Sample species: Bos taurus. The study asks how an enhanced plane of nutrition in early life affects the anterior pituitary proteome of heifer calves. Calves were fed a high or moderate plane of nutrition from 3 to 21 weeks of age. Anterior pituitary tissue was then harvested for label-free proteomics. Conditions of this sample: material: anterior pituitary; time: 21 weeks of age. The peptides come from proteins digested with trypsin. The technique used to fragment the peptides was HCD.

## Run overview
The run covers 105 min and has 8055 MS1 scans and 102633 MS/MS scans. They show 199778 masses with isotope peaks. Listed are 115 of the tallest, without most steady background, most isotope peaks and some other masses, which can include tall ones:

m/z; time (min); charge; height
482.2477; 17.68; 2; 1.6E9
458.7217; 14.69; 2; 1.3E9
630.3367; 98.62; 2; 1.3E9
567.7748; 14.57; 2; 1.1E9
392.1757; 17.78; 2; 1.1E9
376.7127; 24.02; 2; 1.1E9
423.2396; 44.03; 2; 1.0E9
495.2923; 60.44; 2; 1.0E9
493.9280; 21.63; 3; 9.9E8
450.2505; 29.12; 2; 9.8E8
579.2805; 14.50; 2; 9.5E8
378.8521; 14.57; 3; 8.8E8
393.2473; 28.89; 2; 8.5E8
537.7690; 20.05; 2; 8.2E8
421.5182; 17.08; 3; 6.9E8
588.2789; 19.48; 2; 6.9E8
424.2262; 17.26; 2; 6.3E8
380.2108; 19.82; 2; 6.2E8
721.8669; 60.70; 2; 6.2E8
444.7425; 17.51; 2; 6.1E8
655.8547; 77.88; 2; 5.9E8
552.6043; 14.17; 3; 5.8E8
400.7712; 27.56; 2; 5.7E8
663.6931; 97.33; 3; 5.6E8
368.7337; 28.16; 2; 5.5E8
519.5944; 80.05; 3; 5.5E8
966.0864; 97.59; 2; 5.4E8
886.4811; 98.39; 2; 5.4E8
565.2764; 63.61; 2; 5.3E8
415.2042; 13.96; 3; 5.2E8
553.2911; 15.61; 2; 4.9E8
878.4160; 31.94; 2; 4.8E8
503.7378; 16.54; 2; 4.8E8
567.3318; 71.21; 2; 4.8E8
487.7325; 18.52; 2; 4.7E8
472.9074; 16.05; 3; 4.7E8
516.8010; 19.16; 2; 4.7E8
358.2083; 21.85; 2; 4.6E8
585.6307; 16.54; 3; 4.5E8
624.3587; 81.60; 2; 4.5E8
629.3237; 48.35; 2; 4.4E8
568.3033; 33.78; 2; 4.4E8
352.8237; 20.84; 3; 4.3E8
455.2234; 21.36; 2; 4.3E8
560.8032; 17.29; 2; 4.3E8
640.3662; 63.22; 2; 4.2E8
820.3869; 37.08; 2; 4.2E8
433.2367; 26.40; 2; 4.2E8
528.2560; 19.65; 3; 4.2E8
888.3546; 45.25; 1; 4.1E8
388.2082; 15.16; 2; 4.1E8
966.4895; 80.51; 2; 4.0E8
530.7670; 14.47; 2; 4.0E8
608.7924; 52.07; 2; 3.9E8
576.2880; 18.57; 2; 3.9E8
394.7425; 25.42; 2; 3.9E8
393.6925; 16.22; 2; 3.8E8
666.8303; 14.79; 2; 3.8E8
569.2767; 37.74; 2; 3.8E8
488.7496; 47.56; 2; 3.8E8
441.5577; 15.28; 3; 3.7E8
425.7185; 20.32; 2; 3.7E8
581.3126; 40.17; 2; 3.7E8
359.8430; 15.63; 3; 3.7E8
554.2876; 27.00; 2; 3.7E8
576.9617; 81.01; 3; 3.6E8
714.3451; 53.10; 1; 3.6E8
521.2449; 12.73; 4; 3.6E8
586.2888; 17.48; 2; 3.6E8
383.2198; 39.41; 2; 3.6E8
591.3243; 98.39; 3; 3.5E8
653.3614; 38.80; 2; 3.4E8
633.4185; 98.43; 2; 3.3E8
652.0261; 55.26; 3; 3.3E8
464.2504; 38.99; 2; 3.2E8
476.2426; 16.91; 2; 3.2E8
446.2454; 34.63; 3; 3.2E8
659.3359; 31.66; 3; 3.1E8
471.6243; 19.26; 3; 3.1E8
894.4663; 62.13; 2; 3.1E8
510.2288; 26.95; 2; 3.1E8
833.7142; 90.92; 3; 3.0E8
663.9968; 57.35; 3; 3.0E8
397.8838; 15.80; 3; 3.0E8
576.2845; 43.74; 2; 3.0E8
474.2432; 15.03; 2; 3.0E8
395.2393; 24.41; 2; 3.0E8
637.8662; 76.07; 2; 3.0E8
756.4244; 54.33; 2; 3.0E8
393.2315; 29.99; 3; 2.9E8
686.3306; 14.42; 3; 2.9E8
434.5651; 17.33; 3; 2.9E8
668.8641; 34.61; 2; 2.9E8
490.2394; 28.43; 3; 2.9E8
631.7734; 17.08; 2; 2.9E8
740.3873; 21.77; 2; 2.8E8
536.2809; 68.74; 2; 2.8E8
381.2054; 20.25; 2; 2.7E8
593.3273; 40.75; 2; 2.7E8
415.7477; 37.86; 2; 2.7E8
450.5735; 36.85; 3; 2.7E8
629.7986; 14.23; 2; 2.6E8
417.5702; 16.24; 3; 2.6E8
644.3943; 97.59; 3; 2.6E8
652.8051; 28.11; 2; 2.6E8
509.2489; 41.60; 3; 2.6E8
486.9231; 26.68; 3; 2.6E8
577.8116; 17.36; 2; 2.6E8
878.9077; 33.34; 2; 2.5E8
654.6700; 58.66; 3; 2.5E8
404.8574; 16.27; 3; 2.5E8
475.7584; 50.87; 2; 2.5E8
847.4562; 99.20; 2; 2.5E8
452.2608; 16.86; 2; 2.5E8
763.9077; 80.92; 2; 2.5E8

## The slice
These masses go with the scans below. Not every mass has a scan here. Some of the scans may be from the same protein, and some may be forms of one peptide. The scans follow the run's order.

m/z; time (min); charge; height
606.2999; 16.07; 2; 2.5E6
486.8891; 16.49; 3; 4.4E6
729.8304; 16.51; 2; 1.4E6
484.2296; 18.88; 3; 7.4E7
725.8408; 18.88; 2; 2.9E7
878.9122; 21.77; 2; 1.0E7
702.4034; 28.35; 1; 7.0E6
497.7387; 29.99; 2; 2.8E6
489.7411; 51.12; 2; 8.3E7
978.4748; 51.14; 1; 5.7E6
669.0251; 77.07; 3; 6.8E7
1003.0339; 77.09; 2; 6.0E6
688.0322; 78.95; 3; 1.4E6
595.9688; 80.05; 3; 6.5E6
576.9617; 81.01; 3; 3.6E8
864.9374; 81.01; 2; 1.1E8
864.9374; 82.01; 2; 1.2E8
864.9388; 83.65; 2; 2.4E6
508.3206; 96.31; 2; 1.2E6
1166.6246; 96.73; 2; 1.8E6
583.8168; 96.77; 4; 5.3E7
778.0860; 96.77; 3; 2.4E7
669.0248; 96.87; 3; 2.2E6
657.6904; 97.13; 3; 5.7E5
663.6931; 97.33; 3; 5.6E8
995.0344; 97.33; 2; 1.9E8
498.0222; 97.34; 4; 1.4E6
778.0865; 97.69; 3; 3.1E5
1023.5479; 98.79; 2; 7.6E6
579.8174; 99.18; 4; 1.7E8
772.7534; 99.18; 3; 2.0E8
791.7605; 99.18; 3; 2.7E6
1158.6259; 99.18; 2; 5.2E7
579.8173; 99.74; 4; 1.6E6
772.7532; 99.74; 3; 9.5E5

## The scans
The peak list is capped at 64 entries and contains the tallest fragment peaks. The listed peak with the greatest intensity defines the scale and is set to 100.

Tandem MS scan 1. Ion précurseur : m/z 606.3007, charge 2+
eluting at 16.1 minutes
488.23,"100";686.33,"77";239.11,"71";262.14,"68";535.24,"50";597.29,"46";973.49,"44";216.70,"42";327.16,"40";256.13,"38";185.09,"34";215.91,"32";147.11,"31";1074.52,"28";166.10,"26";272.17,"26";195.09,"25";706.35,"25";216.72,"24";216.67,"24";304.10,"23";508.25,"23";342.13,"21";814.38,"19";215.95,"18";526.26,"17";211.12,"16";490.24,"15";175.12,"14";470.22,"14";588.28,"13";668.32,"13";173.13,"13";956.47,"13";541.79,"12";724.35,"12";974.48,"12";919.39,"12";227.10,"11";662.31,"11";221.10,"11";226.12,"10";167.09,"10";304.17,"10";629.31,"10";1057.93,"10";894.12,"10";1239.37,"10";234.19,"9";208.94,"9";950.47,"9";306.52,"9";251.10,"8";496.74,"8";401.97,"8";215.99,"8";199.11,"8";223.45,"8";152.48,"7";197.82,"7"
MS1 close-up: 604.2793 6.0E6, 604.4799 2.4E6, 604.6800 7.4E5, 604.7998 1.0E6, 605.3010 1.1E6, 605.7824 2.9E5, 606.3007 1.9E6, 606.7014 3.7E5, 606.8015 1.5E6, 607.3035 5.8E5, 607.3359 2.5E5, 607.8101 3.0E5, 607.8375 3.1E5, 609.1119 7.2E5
Potential peptides:
1. HTSSLPTPEDK [99%]
From: Prolactin (PRL, P01239)
Ions assigned: y4 (488.23), y6 (686.33), b2 (239.11), y2 (262.14), precursor-H2O 2+ (597.29), y9 (973.49), y1 (147.11), y10 (1074.52), b7-H2O (706.35), b5-H2O (508.25), PED internal (342.13), b5 (526.26), a2 (211.12), y4-H2O (470.22), y6-H2O (668.32), y9-NH3 (956.47), b7 (724.35), PE internal (227.10), b2-H2O (221.10), b9 (950.47), PT internal (199.11)

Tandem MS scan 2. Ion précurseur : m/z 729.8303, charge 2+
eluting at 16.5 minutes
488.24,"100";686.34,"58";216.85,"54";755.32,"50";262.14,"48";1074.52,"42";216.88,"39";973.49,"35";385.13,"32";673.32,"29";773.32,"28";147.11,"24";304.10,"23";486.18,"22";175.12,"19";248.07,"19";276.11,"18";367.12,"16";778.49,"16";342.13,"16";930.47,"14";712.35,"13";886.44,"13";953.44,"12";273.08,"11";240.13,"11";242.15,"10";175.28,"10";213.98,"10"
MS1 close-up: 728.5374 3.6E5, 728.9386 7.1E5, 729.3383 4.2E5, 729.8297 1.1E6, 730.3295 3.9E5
Relative to scan 1, this peptide measures about 247.06 Da heavier. Shared peaks include that scan's y1, y2, y4, y6, y9 and y10. Shifted by that mass: that scan's b2 to 486.18 (b4 here), b5 to 773.32 (b7 here).
Potential peptides:
1. SC(cam)HTSSLPTPEDK [99%]
From: Prolactin (PRL, P01239)
Ions assigned: y4 (488.24), y6 (686.34), b7-H2O (755.32), y2 (262.14), y10 (1074.52), y9 (973.49), b3 (385.13), b7 (773.32), y1 (147.11), b4 (486.18), b2 (248.07), b3-H2O (367.12), PED internal (342.13), y8 (886.44)

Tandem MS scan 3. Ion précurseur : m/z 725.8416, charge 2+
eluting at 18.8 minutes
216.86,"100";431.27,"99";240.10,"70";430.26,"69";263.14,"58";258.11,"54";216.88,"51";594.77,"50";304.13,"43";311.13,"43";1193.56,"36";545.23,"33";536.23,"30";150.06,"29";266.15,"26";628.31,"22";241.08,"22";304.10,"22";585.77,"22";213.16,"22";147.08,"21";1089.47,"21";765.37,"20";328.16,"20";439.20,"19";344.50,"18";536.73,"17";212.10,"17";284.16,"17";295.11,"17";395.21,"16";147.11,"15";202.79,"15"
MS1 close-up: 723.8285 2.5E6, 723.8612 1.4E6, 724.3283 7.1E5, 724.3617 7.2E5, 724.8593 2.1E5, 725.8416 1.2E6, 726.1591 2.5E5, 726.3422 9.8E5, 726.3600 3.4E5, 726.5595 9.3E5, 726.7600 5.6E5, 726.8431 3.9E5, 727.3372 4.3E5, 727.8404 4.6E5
Potential peptides:
1. EQAQQTHHEVLM [99%]
From: Prolactin (PRL, P01239)
Ions assigned: b2-H2O (240.10), y2 (263.14), b2 (258.11), b10 2+ (594.77), b3-H2O (311.13), y10 (1193.56), b9 2+ (545.23), b9-H2O 2+ (536.23), y1 (150.06), y5 (628.31), b2-NH3 (241.08), b10-H2O 2+ (585.77), VL internal (213.16), b9 (1089.47), y6 (765.37), QAQ internal (328.16), b4-H2O (439.20), b9-NH3 2+ (536.73)

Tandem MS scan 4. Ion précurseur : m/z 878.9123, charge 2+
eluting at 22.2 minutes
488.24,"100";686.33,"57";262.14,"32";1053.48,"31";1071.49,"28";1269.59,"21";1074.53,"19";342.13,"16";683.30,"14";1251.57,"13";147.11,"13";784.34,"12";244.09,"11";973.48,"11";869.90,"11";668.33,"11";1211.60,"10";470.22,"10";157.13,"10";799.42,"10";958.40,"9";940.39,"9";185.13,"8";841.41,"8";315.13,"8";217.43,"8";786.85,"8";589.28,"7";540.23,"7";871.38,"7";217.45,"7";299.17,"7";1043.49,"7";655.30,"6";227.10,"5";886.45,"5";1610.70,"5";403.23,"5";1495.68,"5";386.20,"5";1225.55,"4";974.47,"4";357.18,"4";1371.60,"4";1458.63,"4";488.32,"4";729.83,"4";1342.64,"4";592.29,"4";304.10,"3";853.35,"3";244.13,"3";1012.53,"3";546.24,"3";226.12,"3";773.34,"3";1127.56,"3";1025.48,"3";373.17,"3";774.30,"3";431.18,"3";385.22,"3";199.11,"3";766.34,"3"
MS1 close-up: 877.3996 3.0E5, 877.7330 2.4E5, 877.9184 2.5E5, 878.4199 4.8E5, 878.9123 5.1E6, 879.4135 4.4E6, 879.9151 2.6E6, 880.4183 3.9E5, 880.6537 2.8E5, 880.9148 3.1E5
Against scan 2, the neutral mass is about 298.16 Da heavier. The peaks in common include scan 2's y1, y2, y4, y6, y8, y9 and y10. Moved by the same mass: that scan's b2 to 546.24 (b5 here), b3 to 683.30 (b6 here), b4 to 784.34 (b7 here), b7 to 1071.49 (b10 here).
Potential peptides:
1. ALNSC(cam)HTSSLPTPEDK [99%]
From: Prolactin (PRL, P01239)
Ions assigned: y4 (488.24), y6 (686.33), y2 (262.14), b10-H2O (1053.48), b10 (1071.49), b12 (1269.59), y10 (1074.53), PED internal (342.13), b6 (683.30), b12-H2O (1251.57), y1 (147.11), b7 (784.34), y9 (973.48), precursor-H2O 2+ (869.90), y6-H2O (668.33), y11 (1211.60), y4-H2O (470.22), a2 (157.13), y7 (799.42), b9 (958.40), b9-H2O (940.39), b2 (185.13), y14 2+ (786.85), y5 (589.28), PTPED internal (540.23), b8 (871.38), b3 (299.17), a10 (1043.49), a6 (655.30), PE internal (227.10), y8 (886.45), b15 (1610.70), b14 (1495.68), b4 (386.20), y12 (1371.60), y13 (1458.63), y13 2+ (729.83), b8-H2O (853.35), y2-H2O (244.13), b5 (546.24), y3-H2O (373.17), PT internal (199.11), b7-H2O (766.34)

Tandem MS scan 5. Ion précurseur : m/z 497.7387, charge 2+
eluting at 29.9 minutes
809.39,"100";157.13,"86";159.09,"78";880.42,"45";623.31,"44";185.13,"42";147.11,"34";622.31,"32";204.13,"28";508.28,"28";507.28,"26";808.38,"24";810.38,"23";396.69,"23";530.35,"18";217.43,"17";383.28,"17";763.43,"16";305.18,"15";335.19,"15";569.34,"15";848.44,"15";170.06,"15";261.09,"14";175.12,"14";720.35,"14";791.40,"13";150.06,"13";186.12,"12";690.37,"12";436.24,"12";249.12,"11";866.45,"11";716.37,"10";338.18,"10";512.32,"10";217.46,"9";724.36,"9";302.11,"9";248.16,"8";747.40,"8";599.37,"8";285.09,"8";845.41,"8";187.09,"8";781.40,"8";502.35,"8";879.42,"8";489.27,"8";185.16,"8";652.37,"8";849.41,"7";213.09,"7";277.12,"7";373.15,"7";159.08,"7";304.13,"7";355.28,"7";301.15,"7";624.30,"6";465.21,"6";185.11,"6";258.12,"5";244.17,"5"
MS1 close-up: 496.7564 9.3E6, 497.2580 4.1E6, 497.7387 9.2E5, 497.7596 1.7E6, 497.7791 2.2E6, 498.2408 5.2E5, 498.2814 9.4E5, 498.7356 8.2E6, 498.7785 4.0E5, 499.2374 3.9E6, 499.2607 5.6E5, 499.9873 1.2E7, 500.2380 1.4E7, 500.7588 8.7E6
Potential peptides:
1. RLLEGM(ox)EM [80%]
From: Prolactin (PRL, P01239), if the peptide is right
Ions assigned: b3 (383.28), b5 (569.34), y2-H2O (261.09), y1 (150.06), b6 (716.37), b4 (512.32), b7 (845.41), b6-CH4SO (652.37), a3 (355.28)

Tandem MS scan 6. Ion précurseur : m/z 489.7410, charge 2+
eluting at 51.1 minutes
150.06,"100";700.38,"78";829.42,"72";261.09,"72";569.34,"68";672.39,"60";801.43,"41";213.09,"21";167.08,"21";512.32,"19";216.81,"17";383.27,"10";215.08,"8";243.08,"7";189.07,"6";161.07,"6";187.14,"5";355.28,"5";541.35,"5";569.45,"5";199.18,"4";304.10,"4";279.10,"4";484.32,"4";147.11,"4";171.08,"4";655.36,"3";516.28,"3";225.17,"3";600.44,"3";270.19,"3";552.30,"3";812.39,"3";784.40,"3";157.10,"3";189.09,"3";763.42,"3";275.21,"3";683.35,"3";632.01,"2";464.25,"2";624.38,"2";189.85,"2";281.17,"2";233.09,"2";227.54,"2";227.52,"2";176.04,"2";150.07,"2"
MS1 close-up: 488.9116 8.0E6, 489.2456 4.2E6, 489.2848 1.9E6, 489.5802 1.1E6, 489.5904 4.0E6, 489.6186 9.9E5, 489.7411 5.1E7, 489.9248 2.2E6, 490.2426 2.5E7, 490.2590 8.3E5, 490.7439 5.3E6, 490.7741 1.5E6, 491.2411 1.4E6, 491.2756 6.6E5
Potential peptides:
1. RLLEGMEM [99%]
From: Prolactin (PRL, P01239)
Ions assigned: y1 (150.06), b6 (700.38), b7 (829.42), y2-H2O (261.09), b5 (569.34), a6 (672.39), a7 (801.43), b4 (512.32), b3 (383.27), GM internal (189.07), GM-CO internal (161.07), a3 (355.28), a5 (541.35), y2 (279.10), a4 (484.32), b2 (270.19), b7-NH3 (812.39), b6-NH3 (683.35)

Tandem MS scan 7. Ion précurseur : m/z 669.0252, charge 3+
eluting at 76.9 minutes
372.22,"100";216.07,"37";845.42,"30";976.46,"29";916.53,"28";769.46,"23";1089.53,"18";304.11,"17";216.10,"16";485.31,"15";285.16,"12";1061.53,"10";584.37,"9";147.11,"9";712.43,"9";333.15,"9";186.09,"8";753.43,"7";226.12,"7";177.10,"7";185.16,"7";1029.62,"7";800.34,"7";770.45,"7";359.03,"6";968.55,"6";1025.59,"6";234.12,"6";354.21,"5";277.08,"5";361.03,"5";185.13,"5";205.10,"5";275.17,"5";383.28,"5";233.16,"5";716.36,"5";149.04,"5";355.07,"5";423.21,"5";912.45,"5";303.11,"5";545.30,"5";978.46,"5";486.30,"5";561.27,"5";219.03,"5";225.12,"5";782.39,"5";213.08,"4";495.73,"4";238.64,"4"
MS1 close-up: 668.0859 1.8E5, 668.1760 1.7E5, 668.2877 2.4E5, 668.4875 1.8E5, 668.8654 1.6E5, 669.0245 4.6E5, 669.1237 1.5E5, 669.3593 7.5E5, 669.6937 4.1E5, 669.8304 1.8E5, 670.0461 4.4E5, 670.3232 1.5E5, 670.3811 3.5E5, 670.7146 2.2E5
Potential peptides:
1. RLLEGM(ox)EMIFGQVIPGAK [99%]
From: Prolactin (PRL, P01239)
Ions assigned: y4 (372.22), b7 (845.42), b8 (976.46), y9 (916.53), y8 (769.46), y5 (485.31), GQV internal (285.16), y6 (584.37), y1 (147.11), y7 (712.43), FGQ internal (333.15), GQ internal (186.09), PGA internal (226.12), FG-CO internal (177.10), y10 (1029.62), y4-H2O (354.21), FG internal (205.10), y3 (275.17), b3 (383.28), b7 2+ (423.21)

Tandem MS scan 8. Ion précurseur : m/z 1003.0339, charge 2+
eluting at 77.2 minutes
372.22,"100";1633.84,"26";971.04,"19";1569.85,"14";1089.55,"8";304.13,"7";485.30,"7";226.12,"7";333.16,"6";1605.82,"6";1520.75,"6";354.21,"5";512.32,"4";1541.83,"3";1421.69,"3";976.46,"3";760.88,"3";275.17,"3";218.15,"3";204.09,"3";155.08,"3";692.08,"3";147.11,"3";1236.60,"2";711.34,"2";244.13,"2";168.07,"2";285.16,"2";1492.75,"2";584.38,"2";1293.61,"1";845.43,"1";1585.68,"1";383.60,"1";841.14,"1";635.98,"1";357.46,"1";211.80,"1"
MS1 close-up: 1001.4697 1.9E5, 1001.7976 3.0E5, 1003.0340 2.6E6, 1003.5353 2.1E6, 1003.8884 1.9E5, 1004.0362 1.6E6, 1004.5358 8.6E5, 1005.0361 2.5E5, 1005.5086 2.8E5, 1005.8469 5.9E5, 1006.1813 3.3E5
Same neutral mass as scan 7, in a different charge state and at about the same time. Recurring here: scan 7's b7, b8, y1, y3, y4, y5 and y6.
Potential peptides:
1. RLLEGM(ox)EMIFGQVIPGAK [90%]
2. RLLEGMEM(ox)IFGQVIPGAK [10%]
Localization is not certain.
From: Prolactin (PRL, P01239)
Ions assigned (first sequence): y4 (372.22), b14 (1633.84), precursor-CH4SO 2+ (971.04), b14-CH4SO (1569.85), b9 (1089.55), y5 (485.30), PGA internal (226.12), FGQ internal (333.16), b13 (1520.75), y4-H2O (354.21), b4 (512.32), b12 (1421.69), b8 (976.46), b13 2+ (760.88), y3 (275.17), y2 (218.15), PG internal (155.08), y1 (147.11), b10 (1236.60), b12 2+ (711.34), GQV internal (285.16), y6 (584.38), b11 (1293.61), b7 (845.43)

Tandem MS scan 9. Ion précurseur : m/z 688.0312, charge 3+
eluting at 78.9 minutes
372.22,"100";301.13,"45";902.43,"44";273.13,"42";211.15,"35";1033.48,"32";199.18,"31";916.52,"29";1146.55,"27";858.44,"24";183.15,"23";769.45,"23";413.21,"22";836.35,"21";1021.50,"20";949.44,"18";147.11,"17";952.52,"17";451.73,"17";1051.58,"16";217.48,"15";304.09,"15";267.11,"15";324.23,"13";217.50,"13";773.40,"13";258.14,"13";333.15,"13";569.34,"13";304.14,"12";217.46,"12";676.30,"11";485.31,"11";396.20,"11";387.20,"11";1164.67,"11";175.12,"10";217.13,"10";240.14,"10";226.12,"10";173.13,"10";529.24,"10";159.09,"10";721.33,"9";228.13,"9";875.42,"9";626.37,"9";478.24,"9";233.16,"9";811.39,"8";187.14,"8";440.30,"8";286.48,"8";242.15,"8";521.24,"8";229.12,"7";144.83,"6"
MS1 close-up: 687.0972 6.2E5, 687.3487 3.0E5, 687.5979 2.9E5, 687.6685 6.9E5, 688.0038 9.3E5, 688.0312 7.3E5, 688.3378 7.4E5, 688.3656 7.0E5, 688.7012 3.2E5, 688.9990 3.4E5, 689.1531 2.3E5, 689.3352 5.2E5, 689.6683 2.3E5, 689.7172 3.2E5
Against scan 7, this peptide measures about 57.02 Da heavier. Shared peaks include scan 7's y1, y4, y5, y8 and y9. Shifted by that mass, divided by the ion's charge: that scan's b3 to 440.30, b7 to 902.43, b7 2+ to 451.73, b8 to 1033.48.
Potential peptides:
1. (cam)-RLLEGM(ox)EMIFGQVIPGAK [70%]
From: Prolactin (PRL, P01239), if the peptide is right
Ions assigned: y4 (372.22), b7 (902.43), b8 (1033.48), y9 (916.52), b9 (1146.55), y8 (769.45), y1 (147.11), b7 2+ (451.73), b6 (773.40), y3-NH3 (258.14), FGQ internal (333.15), b4 (569.34), y5 (485.31), b6 2+ (387.20), PGA internal (226.12), b5 (626.37), b3 (440.30), EMIF internal (521.24)

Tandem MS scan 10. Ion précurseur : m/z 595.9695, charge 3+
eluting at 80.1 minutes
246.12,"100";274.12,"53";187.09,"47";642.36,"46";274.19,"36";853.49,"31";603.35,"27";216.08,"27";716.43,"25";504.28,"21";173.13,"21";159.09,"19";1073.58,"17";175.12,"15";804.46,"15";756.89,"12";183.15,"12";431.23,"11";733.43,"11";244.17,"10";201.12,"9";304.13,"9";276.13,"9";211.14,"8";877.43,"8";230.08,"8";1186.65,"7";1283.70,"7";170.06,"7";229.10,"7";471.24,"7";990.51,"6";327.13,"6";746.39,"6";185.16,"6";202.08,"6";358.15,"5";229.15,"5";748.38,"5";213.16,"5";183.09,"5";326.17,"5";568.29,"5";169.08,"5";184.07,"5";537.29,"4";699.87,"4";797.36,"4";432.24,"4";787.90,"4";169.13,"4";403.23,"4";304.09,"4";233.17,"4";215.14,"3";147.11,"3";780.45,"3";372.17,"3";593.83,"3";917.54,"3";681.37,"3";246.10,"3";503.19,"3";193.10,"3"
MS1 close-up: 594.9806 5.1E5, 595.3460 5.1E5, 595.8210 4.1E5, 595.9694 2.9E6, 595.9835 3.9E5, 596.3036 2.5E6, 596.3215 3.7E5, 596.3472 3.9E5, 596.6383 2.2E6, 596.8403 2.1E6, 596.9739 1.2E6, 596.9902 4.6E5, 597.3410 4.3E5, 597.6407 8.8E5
Potential peptides:
1. SWNDPLYH(cam)LVTEVR [25%]
From: Prolactin (PRL, P01239), if the peptide is right
Ions assigned: a2 (246.12), b2 (274.12), y10 2+ (642.36), y2 (274.19), y5 (603.35), y6 (716.43), y4 (504.28), VT-CO internal (173.13), imm W (159.09), y8 (1073.58), y1 (175.12), y12 2+ (756.89), PL-CO internal (183.15), VT internal (201.12), PL internal (211.14), ND internal (230.08), y9 (1186.65), y10 (1283.70), LYH(cam) internal (471.24), NDP internal (327.13), LV-CO internal (185.16), ND-CO internal (202.08), YH(cam) internal (358.15), y12-NH3 2+ (748.38), LV internal (213.16), DPL internal (326.17), PLYH(cam) internal (568.29), y8 2+ (537.29), y11 2+ (699.87), y3 (403.23), y9 2+ (593.83), PLYH(cam)L internal (681.37), b4 (503.19)

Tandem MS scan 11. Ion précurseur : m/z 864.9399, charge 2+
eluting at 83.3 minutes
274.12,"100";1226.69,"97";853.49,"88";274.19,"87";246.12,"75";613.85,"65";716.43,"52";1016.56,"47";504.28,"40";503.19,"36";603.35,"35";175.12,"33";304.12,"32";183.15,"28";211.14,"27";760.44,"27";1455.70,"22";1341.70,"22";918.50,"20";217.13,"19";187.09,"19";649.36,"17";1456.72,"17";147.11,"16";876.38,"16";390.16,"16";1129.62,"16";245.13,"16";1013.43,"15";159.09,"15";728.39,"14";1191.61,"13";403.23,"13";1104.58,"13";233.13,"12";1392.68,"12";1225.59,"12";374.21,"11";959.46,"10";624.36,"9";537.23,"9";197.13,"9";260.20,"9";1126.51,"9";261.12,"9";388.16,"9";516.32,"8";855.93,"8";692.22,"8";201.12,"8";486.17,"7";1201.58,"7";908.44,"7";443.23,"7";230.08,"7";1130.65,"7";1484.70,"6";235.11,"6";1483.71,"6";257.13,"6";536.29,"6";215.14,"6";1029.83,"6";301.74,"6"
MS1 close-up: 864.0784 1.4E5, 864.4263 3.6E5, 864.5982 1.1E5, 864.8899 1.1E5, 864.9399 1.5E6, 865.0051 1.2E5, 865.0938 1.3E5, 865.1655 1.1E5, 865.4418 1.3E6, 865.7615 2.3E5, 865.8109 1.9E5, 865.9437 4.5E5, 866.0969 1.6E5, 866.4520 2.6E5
Potential peptides:
1. SWNDPLYHLVTEVR [99%]
From: Prolactin (PRL, P01239)
Ions assigned: b2 (274.12), y10 (1226.69), y7 (853.49), y2 (274.19), a2 (246.12), y10 2+ (613.85), y6 (716.43), y8 (1016.56), y4 (504.28), b4 (503.19), y5 (603.35), y1 (175.12), PL-CO internal (183.15), PL internal (211.14), b12 (1455.70), y11 (1341.70), b7 (876.38), y9 (1129.62), b8 (1013.43), imm W (159.09), y12 2+ (728.39), y3 (403.23), b10 (1225.59), PLY internal (374.21), b3 (388.16), precursor-H2O 2+ (855.93), VT internal (201.12), b4-NH3 (486.17), ND internal (230.08)

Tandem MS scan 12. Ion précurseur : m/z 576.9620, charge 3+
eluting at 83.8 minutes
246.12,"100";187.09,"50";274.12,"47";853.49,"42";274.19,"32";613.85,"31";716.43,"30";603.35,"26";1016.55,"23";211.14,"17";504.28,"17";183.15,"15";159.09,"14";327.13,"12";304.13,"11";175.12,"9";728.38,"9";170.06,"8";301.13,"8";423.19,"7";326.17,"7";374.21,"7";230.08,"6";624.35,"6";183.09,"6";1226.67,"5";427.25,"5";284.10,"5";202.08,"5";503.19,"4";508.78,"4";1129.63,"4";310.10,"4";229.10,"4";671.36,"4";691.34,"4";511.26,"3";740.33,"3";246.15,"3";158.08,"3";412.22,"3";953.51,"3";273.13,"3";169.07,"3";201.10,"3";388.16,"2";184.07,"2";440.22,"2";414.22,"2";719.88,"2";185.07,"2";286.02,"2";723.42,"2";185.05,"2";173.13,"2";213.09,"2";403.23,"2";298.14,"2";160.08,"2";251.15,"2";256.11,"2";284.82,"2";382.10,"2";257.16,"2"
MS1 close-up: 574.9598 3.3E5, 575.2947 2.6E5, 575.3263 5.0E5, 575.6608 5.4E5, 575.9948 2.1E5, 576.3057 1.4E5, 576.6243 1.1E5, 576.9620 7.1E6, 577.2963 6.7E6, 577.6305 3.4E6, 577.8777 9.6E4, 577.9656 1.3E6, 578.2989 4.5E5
The same neutral mass as scan 11, in a different charge state and at about the same time. Shared peaks include that scan's y3, y4, y6, y7, y8, y9, y10 2+ and y12 2+.
Potential peptides:
1. SWNDPLYHLVTEVR [99%]
From: Prolactin (PRL, P01239)
Ions assigned: a2 (246.12), b2 (274.12), y7 (853.49), y2 (274.19), y10 2+ (613.85), y6 (716.43), y8 (1016.55), PL internal (211.14), y4 (504.28), PL-CO internal (183.15), imm W (159.09), NDP internal (327.13), y1 (175.12), y12 2+ (728.38), WN internal (301.13), DPL internal (326.17), PLY internal (374.21), ND internal (230.08), PLYHL internal (624.35), y7 2+ (427.25), ND-CO internal (202.08), b4 (503.19), y8 2+ (508.78), y9 (1129.63), y11 2+ (671.36), PLYH internal (511.26), WN-CO internal (273.13), b3 (388.16), NDPL internal (440.22), LYH internal (414.22), PLYHLV internal (723.42), DP internal (213.09), y3 (403.23), HL internal (251.15), b2-H2O (256.11), y2-NH3 (257.16)

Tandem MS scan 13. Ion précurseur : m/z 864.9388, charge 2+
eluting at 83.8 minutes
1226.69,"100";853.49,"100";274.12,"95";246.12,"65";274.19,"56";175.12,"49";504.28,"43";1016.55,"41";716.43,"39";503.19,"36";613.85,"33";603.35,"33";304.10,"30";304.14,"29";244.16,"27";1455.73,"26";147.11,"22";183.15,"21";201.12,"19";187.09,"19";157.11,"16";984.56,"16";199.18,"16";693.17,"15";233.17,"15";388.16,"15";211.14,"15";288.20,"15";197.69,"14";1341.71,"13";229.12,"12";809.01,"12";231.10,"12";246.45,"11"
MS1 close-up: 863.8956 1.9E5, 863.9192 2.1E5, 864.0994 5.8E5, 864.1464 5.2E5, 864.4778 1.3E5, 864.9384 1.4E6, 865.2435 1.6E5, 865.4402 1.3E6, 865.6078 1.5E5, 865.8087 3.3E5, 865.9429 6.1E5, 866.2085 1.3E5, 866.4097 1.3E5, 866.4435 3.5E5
Same neutral mass as scan 12, at another charge and at about the same time. Recurring here: scan 12's b4, y1, y2, y4, y6, y7, y8 and y10 2+.
Potential peptides:
1. SWNDPLYHLVTEVR [99%]
From: Prolactin (PRL, P01239)
Ions assigned: y10 (1226.69), y7 (853.49), b2 (274.12), a2 (246.12), y2 (274.19), y1 (175.12), y4 (504.28), y8 (1016.55), y6 (716.43), b4 (503.19), y10 2+ (613.85), y5 (603.35), PL-CO internal (183.15), VT internal (201.12), y1-H2O (157.11), b3 (388.16), PL internal (211.14), y11 (1341.71), EV internal (229.12), TE internal (231.10)

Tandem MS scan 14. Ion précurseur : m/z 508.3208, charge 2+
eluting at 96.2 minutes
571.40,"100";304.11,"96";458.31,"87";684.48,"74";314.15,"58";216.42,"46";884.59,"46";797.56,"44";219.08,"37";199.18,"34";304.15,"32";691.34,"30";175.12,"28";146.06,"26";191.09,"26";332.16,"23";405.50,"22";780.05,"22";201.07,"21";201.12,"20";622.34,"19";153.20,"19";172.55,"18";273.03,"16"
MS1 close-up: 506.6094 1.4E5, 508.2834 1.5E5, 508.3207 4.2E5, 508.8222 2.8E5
Potential peptides:
1. MSLILGLLR [99%]
From: Prolactin (PRL, P01239)
Ions assigned: y5 (571.40), y4 (458.31), y6 (684.48), b3-H2O (314.15), y8 (884.59), y7 (797.56), b2 (219.08), y1 (175.12), a2 (191.09), b3 (332.16), b2-H2O (201.07), SL internal (201.12)

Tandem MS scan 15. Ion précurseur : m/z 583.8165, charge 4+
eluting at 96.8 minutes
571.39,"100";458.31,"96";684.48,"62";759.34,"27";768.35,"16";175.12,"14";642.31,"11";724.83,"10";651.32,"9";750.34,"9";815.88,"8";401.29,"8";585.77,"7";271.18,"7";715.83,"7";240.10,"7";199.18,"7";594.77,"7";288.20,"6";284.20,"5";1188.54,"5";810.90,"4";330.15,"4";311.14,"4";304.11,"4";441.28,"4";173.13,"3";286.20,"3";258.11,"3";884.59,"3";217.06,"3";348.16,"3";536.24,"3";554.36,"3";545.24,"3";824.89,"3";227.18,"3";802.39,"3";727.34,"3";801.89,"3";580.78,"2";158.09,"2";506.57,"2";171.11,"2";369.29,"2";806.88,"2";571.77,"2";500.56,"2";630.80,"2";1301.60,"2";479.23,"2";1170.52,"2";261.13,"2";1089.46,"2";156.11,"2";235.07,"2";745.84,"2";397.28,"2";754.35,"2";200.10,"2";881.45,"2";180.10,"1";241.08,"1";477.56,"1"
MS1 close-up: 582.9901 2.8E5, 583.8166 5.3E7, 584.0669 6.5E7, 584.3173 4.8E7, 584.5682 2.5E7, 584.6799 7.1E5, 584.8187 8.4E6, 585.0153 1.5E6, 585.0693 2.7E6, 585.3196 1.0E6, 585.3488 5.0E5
Relative to scan 3, this peptide measures about 881.57 Da heavier. The peaks in common include scan 3's b2, b9, b9 2+ and b10 2+.
Potential peptides:
1. EQAQQTHHEVLM(ox)SLILGLLR [99%]
From: Prolactin (PRL, P01239)
Ions assigned: y5 (571.39), y4 (458.31), y6 (684.48), b13-H2O 2+ (759.34), b13 2+ (768.35), y1 (175.12), b11-H2O 2+ (642.31), b12 2+ (724.83), b11 2+ (651.32), b14-H2O 2+ (815.88), y3 (401.29), b10-H2O 2+ (585.77), y2-NH3 (271.18), b12-H2O 2+ (715.83), b2-H2O (240.10), LI-CO internal (199.18), b10 2+ (594.77), y2 (288.20), ILG internal (284.20), b10 (1188.54), LM(ox)S-H2O internal (330.15), b3-H2O (311.14), y4-NH3 (441.28), y5 2+ (286.20), b2 (258.11), y8 (884.59), M(ox)S-H2O internal (217.06), LM(ox)S internal (348.16), b9-H2O 2+ (536.24), y5-NH3 (554.36), b9 2+ (545.24), b14 2+ (824.89), LI internal (227.18), y1-NH3 (158.09), LG internal (171.11), b10-H2O (1170.52), LM(ox) internal (261.13), b9 (1089.46), M(ox)S internal (235.07), LILG internal (397.28), QA internal (200.10), b2-NH3 (241.08)

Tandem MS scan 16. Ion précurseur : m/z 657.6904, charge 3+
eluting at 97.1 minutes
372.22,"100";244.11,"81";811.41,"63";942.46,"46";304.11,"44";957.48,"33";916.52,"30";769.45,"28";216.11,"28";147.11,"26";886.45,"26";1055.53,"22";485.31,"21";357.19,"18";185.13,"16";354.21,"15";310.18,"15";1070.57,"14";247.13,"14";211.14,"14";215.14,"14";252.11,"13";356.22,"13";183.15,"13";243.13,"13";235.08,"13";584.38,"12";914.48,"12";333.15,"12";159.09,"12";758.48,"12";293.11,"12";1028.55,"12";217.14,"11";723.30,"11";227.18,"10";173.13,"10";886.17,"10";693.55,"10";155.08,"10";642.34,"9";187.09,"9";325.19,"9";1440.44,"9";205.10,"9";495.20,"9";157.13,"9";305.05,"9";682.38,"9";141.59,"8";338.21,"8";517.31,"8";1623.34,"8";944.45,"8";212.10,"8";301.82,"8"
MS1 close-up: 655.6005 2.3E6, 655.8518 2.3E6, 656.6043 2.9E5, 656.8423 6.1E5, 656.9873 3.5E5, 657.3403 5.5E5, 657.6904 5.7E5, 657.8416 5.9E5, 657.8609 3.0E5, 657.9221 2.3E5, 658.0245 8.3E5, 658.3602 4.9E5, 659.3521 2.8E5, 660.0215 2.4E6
Relative to scan 8, the neutral mass is about 34.00 Da lighter. Shared peaks include scan 8's y1, y4, y5 and y6. Shifted by that mass: that scan's b7 to 811.41, b8 to 942.46, b9 to 1055.53.
Potential peptides:
1. RLLE(-h2o)GMEMIFGQVIPGAK [70%]
2. RLLEGME(-h2o)MIFGQVIPGAK [15%]
Localization is not certain.
From: Prolactin (PRL, P01239), if the peptide is right
Ions assigned (first sequence): y4 (372.22), b7 (811.41), b8 (942.46), y9 (916.52), y8 (769.45), y1 (147.11), b9 (1055.53), y5 (485.31), y4-H2O (354.21), y6 (584.38), FGQ internal (333.15), LLE(-h2o) internal (338.21)

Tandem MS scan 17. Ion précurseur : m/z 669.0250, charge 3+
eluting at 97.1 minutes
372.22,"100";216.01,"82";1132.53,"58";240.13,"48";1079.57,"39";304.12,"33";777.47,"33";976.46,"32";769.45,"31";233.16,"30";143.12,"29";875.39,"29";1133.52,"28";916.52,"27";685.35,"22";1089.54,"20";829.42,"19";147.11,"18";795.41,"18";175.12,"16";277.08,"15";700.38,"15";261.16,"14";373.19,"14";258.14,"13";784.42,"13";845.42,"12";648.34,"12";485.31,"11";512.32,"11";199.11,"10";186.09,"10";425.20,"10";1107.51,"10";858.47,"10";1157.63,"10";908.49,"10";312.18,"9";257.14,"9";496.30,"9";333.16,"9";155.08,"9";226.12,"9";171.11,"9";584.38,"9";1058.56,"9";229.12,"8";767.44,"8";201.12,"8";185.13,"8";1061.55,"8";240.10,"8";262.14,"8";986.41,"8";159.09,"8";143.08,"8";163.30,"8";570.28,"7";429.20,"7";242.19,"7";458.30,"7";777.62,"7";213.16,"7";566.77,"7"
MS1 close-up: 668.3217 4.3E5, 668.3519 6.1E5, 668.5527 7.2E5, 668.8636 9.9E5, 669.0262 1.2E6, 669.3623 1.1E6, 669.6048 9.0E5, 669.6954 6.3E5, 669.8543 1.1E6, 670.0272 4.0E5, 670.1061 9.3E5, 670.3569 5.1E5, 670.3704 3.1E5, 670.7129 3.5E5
Same neutral mass as scan 8, in a different charge state, but 20 min later. A modification may sit on another residue here, which would move the fragments between the two sites. Shared peaks include that scan's b4, b8, b9, y1, y4, y5 and y6.
Potential peptides:
1. RLLEGMEM(ox)IFGQVIPGAK [90%]
2. RLLEGM(ox)EMIFGQVIPGAK [5%]
Localization is not certain.
From: Prolactin (PRL, P01239)
Ions assigned (first sequence): y4 (372.22), b8 (976.46), y8 (769.45), y9 (916.52), b9 (1089.54), b7 (829.42), y1 (147.11), b6 (700.38), y3-NH3 (258.14), y5 (485.31), b4 (512.32), FGQ internal (333.16), PGA internal (226.12), y6 (584.38), y2-NH3 (201.12), a9 (1061.55)

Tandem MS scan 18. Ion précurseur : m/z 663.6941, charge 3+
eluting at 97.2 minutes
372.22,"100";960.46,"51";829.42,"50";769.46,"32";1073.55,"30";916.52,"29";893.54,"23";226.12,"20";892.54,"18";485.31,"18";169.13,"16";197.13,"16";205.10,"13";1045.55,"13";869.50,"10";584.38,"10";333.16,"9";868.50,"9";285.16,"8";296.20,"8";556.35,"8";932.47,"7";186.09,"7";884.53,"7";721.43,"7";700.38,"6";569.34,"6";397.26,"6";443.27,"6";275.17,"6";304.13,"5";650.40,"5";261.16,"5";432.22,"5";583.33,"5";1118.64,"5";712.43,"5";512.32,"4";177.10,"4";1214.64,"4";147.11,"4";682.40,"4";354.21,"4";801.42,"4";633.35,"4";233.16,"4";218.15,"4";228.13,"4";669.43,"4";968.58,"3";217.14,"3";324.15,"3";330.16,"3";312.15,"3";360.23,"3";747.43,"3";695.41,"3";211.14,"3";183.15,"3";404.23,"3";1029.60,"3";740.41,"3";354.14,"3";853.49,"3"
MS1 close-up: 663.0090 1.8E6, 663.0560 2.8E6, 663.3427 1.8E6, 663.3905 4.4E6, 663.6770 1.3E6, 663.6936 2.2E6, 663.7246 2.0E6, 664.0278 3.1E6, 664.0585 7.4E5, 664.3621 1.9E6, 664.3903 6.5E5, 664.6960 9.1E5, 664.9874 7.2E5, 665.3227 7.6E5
Against scan 17, this peptide measures about 15.99 Da lighter. The peaks in common include scan 17's b6, b7, y1, y4, y5, y6, y8 and y9. Shifted by that mass: that scan's b8 to 960.46, b9 to 1073.55.
Potential peptides:
1. RLLEGMEMIFGQVIPGAK [99%]
From: Prolactin (PRL, P01239)
Ions assigned: y4 (372.22), b8 (960.46), b7 (829.42), y8 (769.46), b9 (1073.55), y9 (916.52), PGA internal (226.12), y5 (485.31), FG internal (205.10), a9 (1045.55), y6 (584.38), FGQ internal (333.16), GQV internal (285.16), a8 (932.47), GQ internal (186.09), b6 (700.38), b5 (569.34), y3 (275.17), IF internal (261.16), FGQV internal (432.22), y7 (712.43), b4 (512.32), FG-CO internal (177.10), y1 (147.11), y4-H2O (354.21), a7 (801.42), IF-CO internal (233.16), y2 (218.15), QV internal (228.13), y7-NH3 (695.41), IP internal (211.14), IP-CO internal (183.15), y10 (1029.60)

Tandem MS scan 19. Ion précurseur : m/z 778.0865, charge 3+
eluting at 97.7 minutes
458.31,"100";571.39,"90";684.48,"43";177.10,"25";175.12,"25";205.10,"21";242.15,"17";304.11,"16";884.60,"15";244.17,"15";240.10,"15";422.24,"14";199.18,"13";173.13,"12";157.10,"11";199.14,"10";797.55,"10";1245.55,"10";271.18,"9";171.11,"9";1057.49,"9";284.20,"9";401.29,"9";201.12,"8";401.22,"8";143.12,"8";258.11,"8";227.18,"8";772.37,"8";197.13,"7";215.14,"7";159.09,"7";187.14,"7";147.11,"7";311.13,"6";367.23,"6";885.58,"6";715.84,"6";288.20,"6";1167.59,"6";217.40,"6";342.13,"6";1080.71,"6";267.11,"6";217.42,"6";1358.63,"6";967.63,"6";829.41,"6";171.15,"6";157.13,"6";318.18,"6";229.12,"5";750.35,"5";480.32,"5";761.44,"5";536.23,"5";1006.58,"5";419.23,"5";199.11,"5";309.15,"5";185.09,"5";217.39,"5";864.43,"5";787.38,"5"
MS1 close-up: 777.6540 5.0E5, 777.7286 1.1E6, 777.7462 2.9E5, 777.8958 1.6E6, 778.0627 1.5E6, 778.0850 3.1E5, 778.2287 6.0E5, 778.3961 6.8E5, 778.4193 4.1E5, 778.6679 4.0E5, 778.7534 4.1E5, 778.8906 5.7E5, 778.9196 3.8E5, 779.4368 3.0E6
Same neutral mass as scan 15, in a different charge state. The peaks in common include scan 15's b2, y1, y2, y3, y4, y5, y6 and y8.
Potential peptides:
1. EQAQQTHHEVLM(ox)SLILGLLR [90%]
From: Prolactin (PRL, P01239)
Ions assigned: y4 (458.31), y5 (571.39), y6 (684.48), y1 (175.12), y8 (884.60), b2-H2O (240.10), LI-CO internal (199.18), SL-CO internal (173.13), y7 (797.55), y2-NH3 (271.18), LG internal (171.11), ILG internal (284.20), y3 (401.29), SL internal (201.12), LG-CO internal (143.12), b2 (258.11), LI internal (227.18), b3-H2O (311.13), y2 (288.20), y10-CH4SO (1080.71), HE internal (267.11), y9-CH4SO (967.63), EV internal (229.12), b9-H2O 2+ (536.23)

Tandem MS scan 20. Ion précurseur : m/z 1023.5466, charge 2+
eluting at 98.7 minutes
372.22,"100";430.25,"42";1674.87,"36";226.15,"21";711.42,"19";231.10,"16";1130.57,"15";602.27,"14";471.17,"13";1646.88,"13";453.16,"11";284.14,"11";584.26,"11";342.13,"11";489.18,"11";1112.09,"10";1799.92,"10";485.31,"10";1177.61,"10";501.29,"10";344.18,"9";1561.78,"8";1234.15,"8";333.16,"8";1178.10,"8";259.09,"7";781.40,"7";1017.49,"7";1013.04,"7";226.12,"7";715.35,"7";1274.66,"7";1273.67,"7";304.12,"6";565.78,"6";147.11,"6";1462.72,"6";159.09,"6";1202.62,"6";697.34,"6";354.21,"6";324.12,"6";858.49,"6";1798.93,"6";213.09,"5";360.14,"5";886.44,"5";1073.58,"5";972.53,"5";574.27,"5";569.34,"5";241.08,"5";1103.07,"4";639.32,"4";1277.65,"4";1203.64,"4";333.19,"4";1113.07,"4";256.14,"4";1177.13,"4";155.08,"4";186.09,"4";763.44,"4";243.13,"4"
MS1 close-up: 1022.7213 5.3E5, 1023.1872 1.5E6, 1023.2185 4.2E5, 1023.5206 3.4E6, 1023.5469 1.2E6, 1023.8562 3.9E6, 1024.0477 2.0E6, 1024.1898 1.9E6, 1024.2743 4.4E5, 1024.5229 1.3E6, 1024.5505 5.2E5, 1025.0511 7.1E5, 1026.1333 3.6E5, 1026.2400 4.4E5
Potential peptides:
1. (cam)-RLLEGMEMIFGQVIPGAK [25%]
2. RLLE(cam)GMEMIFGQVIPGAK [20%]
3. RLLEGM(cam)EMIFGQVIPGAK [15%]
4. RLLEGME(cam)MIFGQVIPGAK [15%]
Localization is not certain.
From: Prolactin (PRL, P01239), if the peptide is right
Ions assigned (first sequence): y4 (372.22), b14 (1674.87), b9 (1130.57), a14 (1646.88), y5 (485.31), b13 (1561.78), FGQ internal (333.16), b13 2+ (781.40), b8 (1017.49), PGA internal (226.12), b9 2+ (565.78), y1 (147.11), b12 (1462.72), y4-H2O (354.21), b7 (886.44), b4 (569.34), b10 2+ (639.32)

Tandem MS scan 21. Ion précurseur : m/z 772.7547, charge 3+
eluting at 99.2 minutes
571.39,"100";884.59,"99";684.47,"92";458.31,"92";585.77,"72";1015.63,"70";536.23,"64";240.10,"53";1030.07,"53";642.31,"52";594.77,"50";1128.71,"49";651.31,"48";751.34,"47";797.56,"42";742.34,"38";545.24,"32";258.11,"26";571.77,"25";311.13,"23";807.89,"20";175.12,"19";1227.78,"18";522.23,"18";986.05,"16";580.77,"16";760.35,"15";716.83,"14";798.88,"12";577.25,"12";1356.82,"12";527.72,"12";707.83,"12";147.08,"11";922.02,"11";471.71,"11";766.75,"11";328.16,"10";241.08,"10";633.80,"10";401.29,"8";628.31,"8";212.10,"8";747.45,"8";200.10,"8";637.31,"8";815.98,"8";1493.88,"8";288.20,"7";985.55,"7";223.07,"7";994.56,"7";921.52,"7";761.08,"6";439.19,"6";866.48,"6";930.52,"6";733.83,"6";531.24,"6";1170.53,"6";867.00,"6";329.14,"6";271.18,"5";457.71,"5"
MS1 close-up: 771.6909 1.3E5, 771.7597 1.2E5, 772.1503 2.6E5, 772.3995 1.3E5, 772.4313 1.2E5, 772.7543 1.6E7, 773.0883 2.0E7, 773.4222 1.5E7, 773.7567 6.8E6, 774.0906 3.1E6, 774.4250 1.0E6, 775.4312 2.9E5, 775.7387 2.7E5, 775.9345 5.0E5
Against scan 15, this peptide measures about 15.99 Da lighter. Shared peaks include scan 15's b11 2+, y1, y2, y3, y4, y5, y6 and y8. Shifted by that mass, divided by the ion's charge: that scan's b12 2+ to 716.83, b13 2+ to 760.35.
Potential peptides:
1. EQAQQTHHEVLMSLILGLLR [99%]
From: Prolactin (PRL, P01239)
Ions assigned: y5 (571.39), y8 (884.59), y6 (684.47), y4 (458.31), b10-H2O 2+ (585.77), y9 (1015.63), b9-H2O 2+ (536.23), b2-H2O (240.10), y18 2+ (1030.07), b11-H2O 2+ (642.31), b10 2+ (594.77), y10 (1128.71), b11 2+ (651.31), b13-H2O 2+ (751.34), y7 (797.56), b9 2+ (545.24), b2 (258.11), b3-H2O (311.13), b14-H2O 2+ (807.89), y1 (175.12), y11 (1227.78), y17-NH3 2+ (986.05), b13 2+ (760.35), b12 2+ (716.83), y12 (1356.82), b12-H2O 2+ (707.83), y16-NH3 2+ (922.02), b8-H2O 2+ (471.71), precursor-H2O 3+ (766.75), QAQ internal (328.16), b2-NH3 (241.08), y3 (401.29), y13 2+ (747.45), QA internal (200.10), y14 2+ (815.98), y13 (1493.88), y2 (288.20), y17-H2O 2+ (985.55), y17 2+ (994.56), y16-H2O 2+ (921.52), b4-H2O (439.19), y16 2+ (930.52), b10-H2O (1170.53), b3 (329.14), y2-NH3 (271.18)

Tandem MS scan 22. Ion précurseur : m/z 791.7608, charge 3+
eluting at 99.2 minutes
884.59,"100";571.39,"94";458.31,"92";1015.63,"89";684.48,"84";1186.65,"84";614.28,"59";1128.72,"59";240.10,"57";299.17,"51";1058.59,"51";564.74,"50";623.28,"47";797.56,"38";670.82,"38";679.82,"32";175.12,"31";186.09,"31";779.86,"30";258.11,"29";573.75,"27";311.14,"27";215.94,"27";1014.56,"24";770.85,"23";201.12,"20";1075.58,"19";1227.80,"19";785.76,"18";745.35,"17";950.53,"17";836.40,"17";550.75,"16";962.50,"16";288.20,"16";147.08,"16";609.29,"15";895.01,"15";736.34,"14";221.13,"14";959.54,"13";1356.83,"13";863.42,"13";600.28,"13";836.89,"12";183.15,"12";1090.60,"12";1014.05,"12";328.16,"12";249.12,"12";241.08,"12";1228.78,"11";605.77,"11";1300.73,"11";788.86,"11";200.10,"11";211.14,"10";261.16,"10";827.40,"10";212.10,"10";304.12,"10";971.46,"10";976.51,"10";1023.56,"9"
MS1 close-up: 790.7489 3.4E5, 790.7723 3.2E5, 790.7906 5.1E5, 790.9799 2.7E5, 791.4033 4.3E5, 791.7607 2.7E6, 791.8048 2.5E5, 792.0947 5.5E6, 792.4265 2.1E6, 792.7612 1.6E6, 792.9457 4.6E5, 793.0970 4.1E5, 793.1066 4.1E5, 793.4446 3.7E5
Potential peptides:
1. EQAQQTH(cam)HEVLMSLILGLLR [35%]
2. EQAQQTHH(cam)EVLMSLILGLLR [35%]
Localization is not certain.
From: Prolactin (PRL, P01239), if the peptide is right
Ions assigned (first sequence): y8 (884.59), y5 (571.39), y4 (458.31), y9 (1015.63), y6 (684.48), b10-H2O 2+ (614.28), y10 (1128.72), b2-H2O (240.10), y18 2+ (1058.59), b9-H2O 2+ (564.74), b10 2+ (623.28), y7 (797.56), b11-H2O 2+ (670.82), b11 2+ (679.82), y1 (175.12), b13-H2O 2+ (779.86), b2 (258.11), b9 2+ (573.75), b3-H2O (311.14), y17-NH3 2+ (1014.56), SL internal (201.12), precursor-H2O 3+ (785.76), b12 2+ (745.35), y16-NH3 2+ (950.53), b14-H2O 2+ (836.40), y2 (288.20), y15 2+ (895.01), b12-H2O 2+ (736.34), y12 (1356.83), b14-NH3 2+ (836.89), QAQ internal (328.16), b2-NH3 (241.08), b13 2+ (788.86), QA internal (200.10)

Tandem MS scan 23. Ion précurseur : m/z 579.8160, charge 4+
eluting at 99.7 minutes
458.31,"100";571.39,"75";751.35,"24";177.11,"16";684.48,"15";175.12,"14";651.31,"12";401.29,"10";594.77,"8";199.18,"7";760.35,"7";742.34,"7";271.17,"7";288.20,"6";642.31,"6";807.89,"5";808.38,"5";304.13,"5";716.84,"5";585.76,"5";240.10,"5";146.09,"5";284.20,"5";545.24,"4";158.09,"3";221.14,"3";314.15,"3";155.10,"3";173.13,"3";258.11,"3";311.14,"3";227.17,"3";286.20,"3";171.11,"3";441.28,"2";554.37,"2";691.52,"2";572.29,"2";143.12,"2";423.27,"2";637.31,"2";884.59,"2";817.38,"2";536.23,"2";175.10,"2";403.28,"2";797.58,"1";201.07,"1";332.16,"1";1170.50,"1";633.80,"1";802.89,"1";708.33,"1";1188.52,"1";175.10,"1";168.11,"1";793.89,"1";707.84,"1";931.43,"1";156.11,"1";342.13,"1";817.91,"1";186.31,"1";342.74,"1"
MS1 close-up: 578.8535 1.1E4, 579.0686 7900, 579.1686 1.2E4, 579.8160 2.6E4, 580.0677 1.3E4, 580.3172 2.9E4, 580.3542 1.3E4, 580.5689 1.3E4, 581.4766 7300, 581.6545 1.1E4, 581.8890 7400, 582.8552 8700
Same neutral mass as scan 21, in a different charge state. The peaks in common include that scan's b13 2+, y1, y2, y3, y4, y5, y6 and y8.
Potential peptides:
1. EQAQQTHHEVLMSLILGLLR [99%]
From: Prolactin (PRL, P01239)
Ions assigned: y4 (458.31), y5 (571.39), b13-H2O 2+ (751.35), y6 (684.48), y1 (175.12), b11 2+ (651.31), y3 (401.29), b10 2+ (594.77), LI-CO internal (199.18), b13 2+ (760.35), y2-NH3 (271.17), y2 (288.20), b11-H2O 2+ (642.31), b14-H2O 2+ (807.89), b14-NH3 2+ (808.38), b12 2+ (716.84), b10-H2O 2+ (585.76), b2-H2O (240.10), ILG internal (284.20), b9 2+ (545.24), y1-NH3 (158.09), LMS-H2O internal (314.15), b2 (258.11), b3-H2O (311.14), LI internal (227.17), y5 2+ (286.20), LG internal (171.11), y4-NH3 (441.28), y5-NH3 (554.37), LG-CO internal (143.12), y8 (884.59), b9-H2O 2+ (536.23), LMS internal (332.16), b12-NH3 2+ (708.33), b12-H2O 2+ (707.84), y6 2+ (342.74)

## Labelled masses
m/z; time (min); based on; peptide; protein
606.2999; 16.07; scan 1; HTSSLPTPEDK; PRL
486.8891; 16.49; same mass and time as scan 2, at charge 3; SC(cam)HTSSLPTPEDK; PRL
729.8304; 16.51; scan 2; SC(cam)HTSSLPTPEDK; PRL
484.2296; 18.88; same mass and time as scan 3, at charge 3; EQAQQTHHEVLM; PRL
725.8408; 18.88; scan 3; EQAQQTHHEVLM; PRL
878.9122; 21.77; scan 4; ALNSC(cam)HTSSLPTPEDK; PRL
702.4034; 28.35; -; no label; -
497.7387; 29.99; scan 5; RLLEGM(ox)EM (uncertain); PRL, if the peptide is right
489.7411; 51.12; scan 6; RLLEGMEM; PRL
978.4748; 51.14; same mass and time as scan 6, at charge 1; RLLEGMEM; PRL
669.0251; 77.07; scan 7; RLLEGM(ox)EMIFGQVIPGAK; PRL
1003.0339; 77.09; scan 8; RLLEGM(ox)EMIFGQVIPGAK (site uncertain); PRL
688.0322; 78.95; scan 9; (cam)-RLLEGM(ox)EMIFGQVIPGAK (uncertain); PRL, if the peptide is right
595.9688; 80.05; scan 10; SWNDPLYH(cam)LVTEVR (only a guess); PRL, if the peptide is right
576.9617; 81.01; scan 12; SWNDPLYHLVTEVR; PRL
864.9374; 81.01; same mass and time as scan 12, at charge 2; SWNDPLYHLVTEVR; PRL
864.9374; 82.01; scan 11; SWNDPLYHLVTEVR; PRL
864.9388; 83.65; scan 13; SWNDPLYHLVTEVR; PRL
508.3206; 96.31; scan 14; MSLILGLLR; PRL
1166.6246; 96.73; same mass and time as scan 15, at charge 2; EQAQQTHHEVLM(ox)SLILGLLR; PRL
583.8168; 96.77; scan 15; EQAQQTHHEVLM(ox)SLILGLLR; PRL
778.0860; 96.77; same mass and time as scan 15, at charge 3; EQAQQTHHEVLM(ox)SLILGLLR; PRL
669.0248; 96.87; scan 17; RLLEGMEM(ox)IFGQVIPGAK (site uncertain); PRL
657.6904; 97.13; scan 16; RLLE(-h2o)GMEMIFGQVIPGAK (uncertain); PRL, if the peptide is right
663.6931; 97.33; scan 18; RLLEGMEMIFGQVIPGAK; PRL
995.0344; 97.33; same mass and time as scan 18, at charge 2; RLLEGMEMIFGQVIPGAK; PRL
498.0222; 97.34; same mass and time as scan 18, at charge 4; RLLEGMEMIFGQVIPGAK; PRL
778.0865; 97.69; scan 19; EQAQQTHHEVLM(ox)SLILGLLR; PRL
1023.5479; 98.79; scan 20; (cam)-RLLEGMEMIFGQVIPGAK (only a guess); PRL, if the peptide is right
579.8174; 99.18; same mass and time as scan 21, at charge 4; EQAQQTHHEVLMSLILGLLR; PRL
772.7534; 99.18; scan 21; EQAQQTHHEVLMSLILGLLR; PRL
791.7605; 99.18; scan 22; EQAQQTH(cam)HEVLMSLILGLLR (only a guess); PRL, if the peptide is right
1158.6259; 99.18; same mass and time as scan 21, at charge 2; EQAQQTHHEVLMSLILGLLR; PRL
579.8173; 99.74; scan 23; EQAQQTHHEVLMSLILGLLR; PRL
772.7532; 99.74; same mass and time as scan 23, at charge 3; EQAQQTHHEVLMSLILGLLR; PRL

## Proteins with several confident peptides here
- Scans 1, 2, 3, 4, 6, 7, 8, 11, 12, 13, 14, 15, 17, 18, 19, 21 and 23: 9 peptides of Prolactin (PRL, P01239). These scans cover residues 84-133 and 155-172 of its 229 residues. Scans 5, 9, 10, 16, 20 and 22 may belong here too.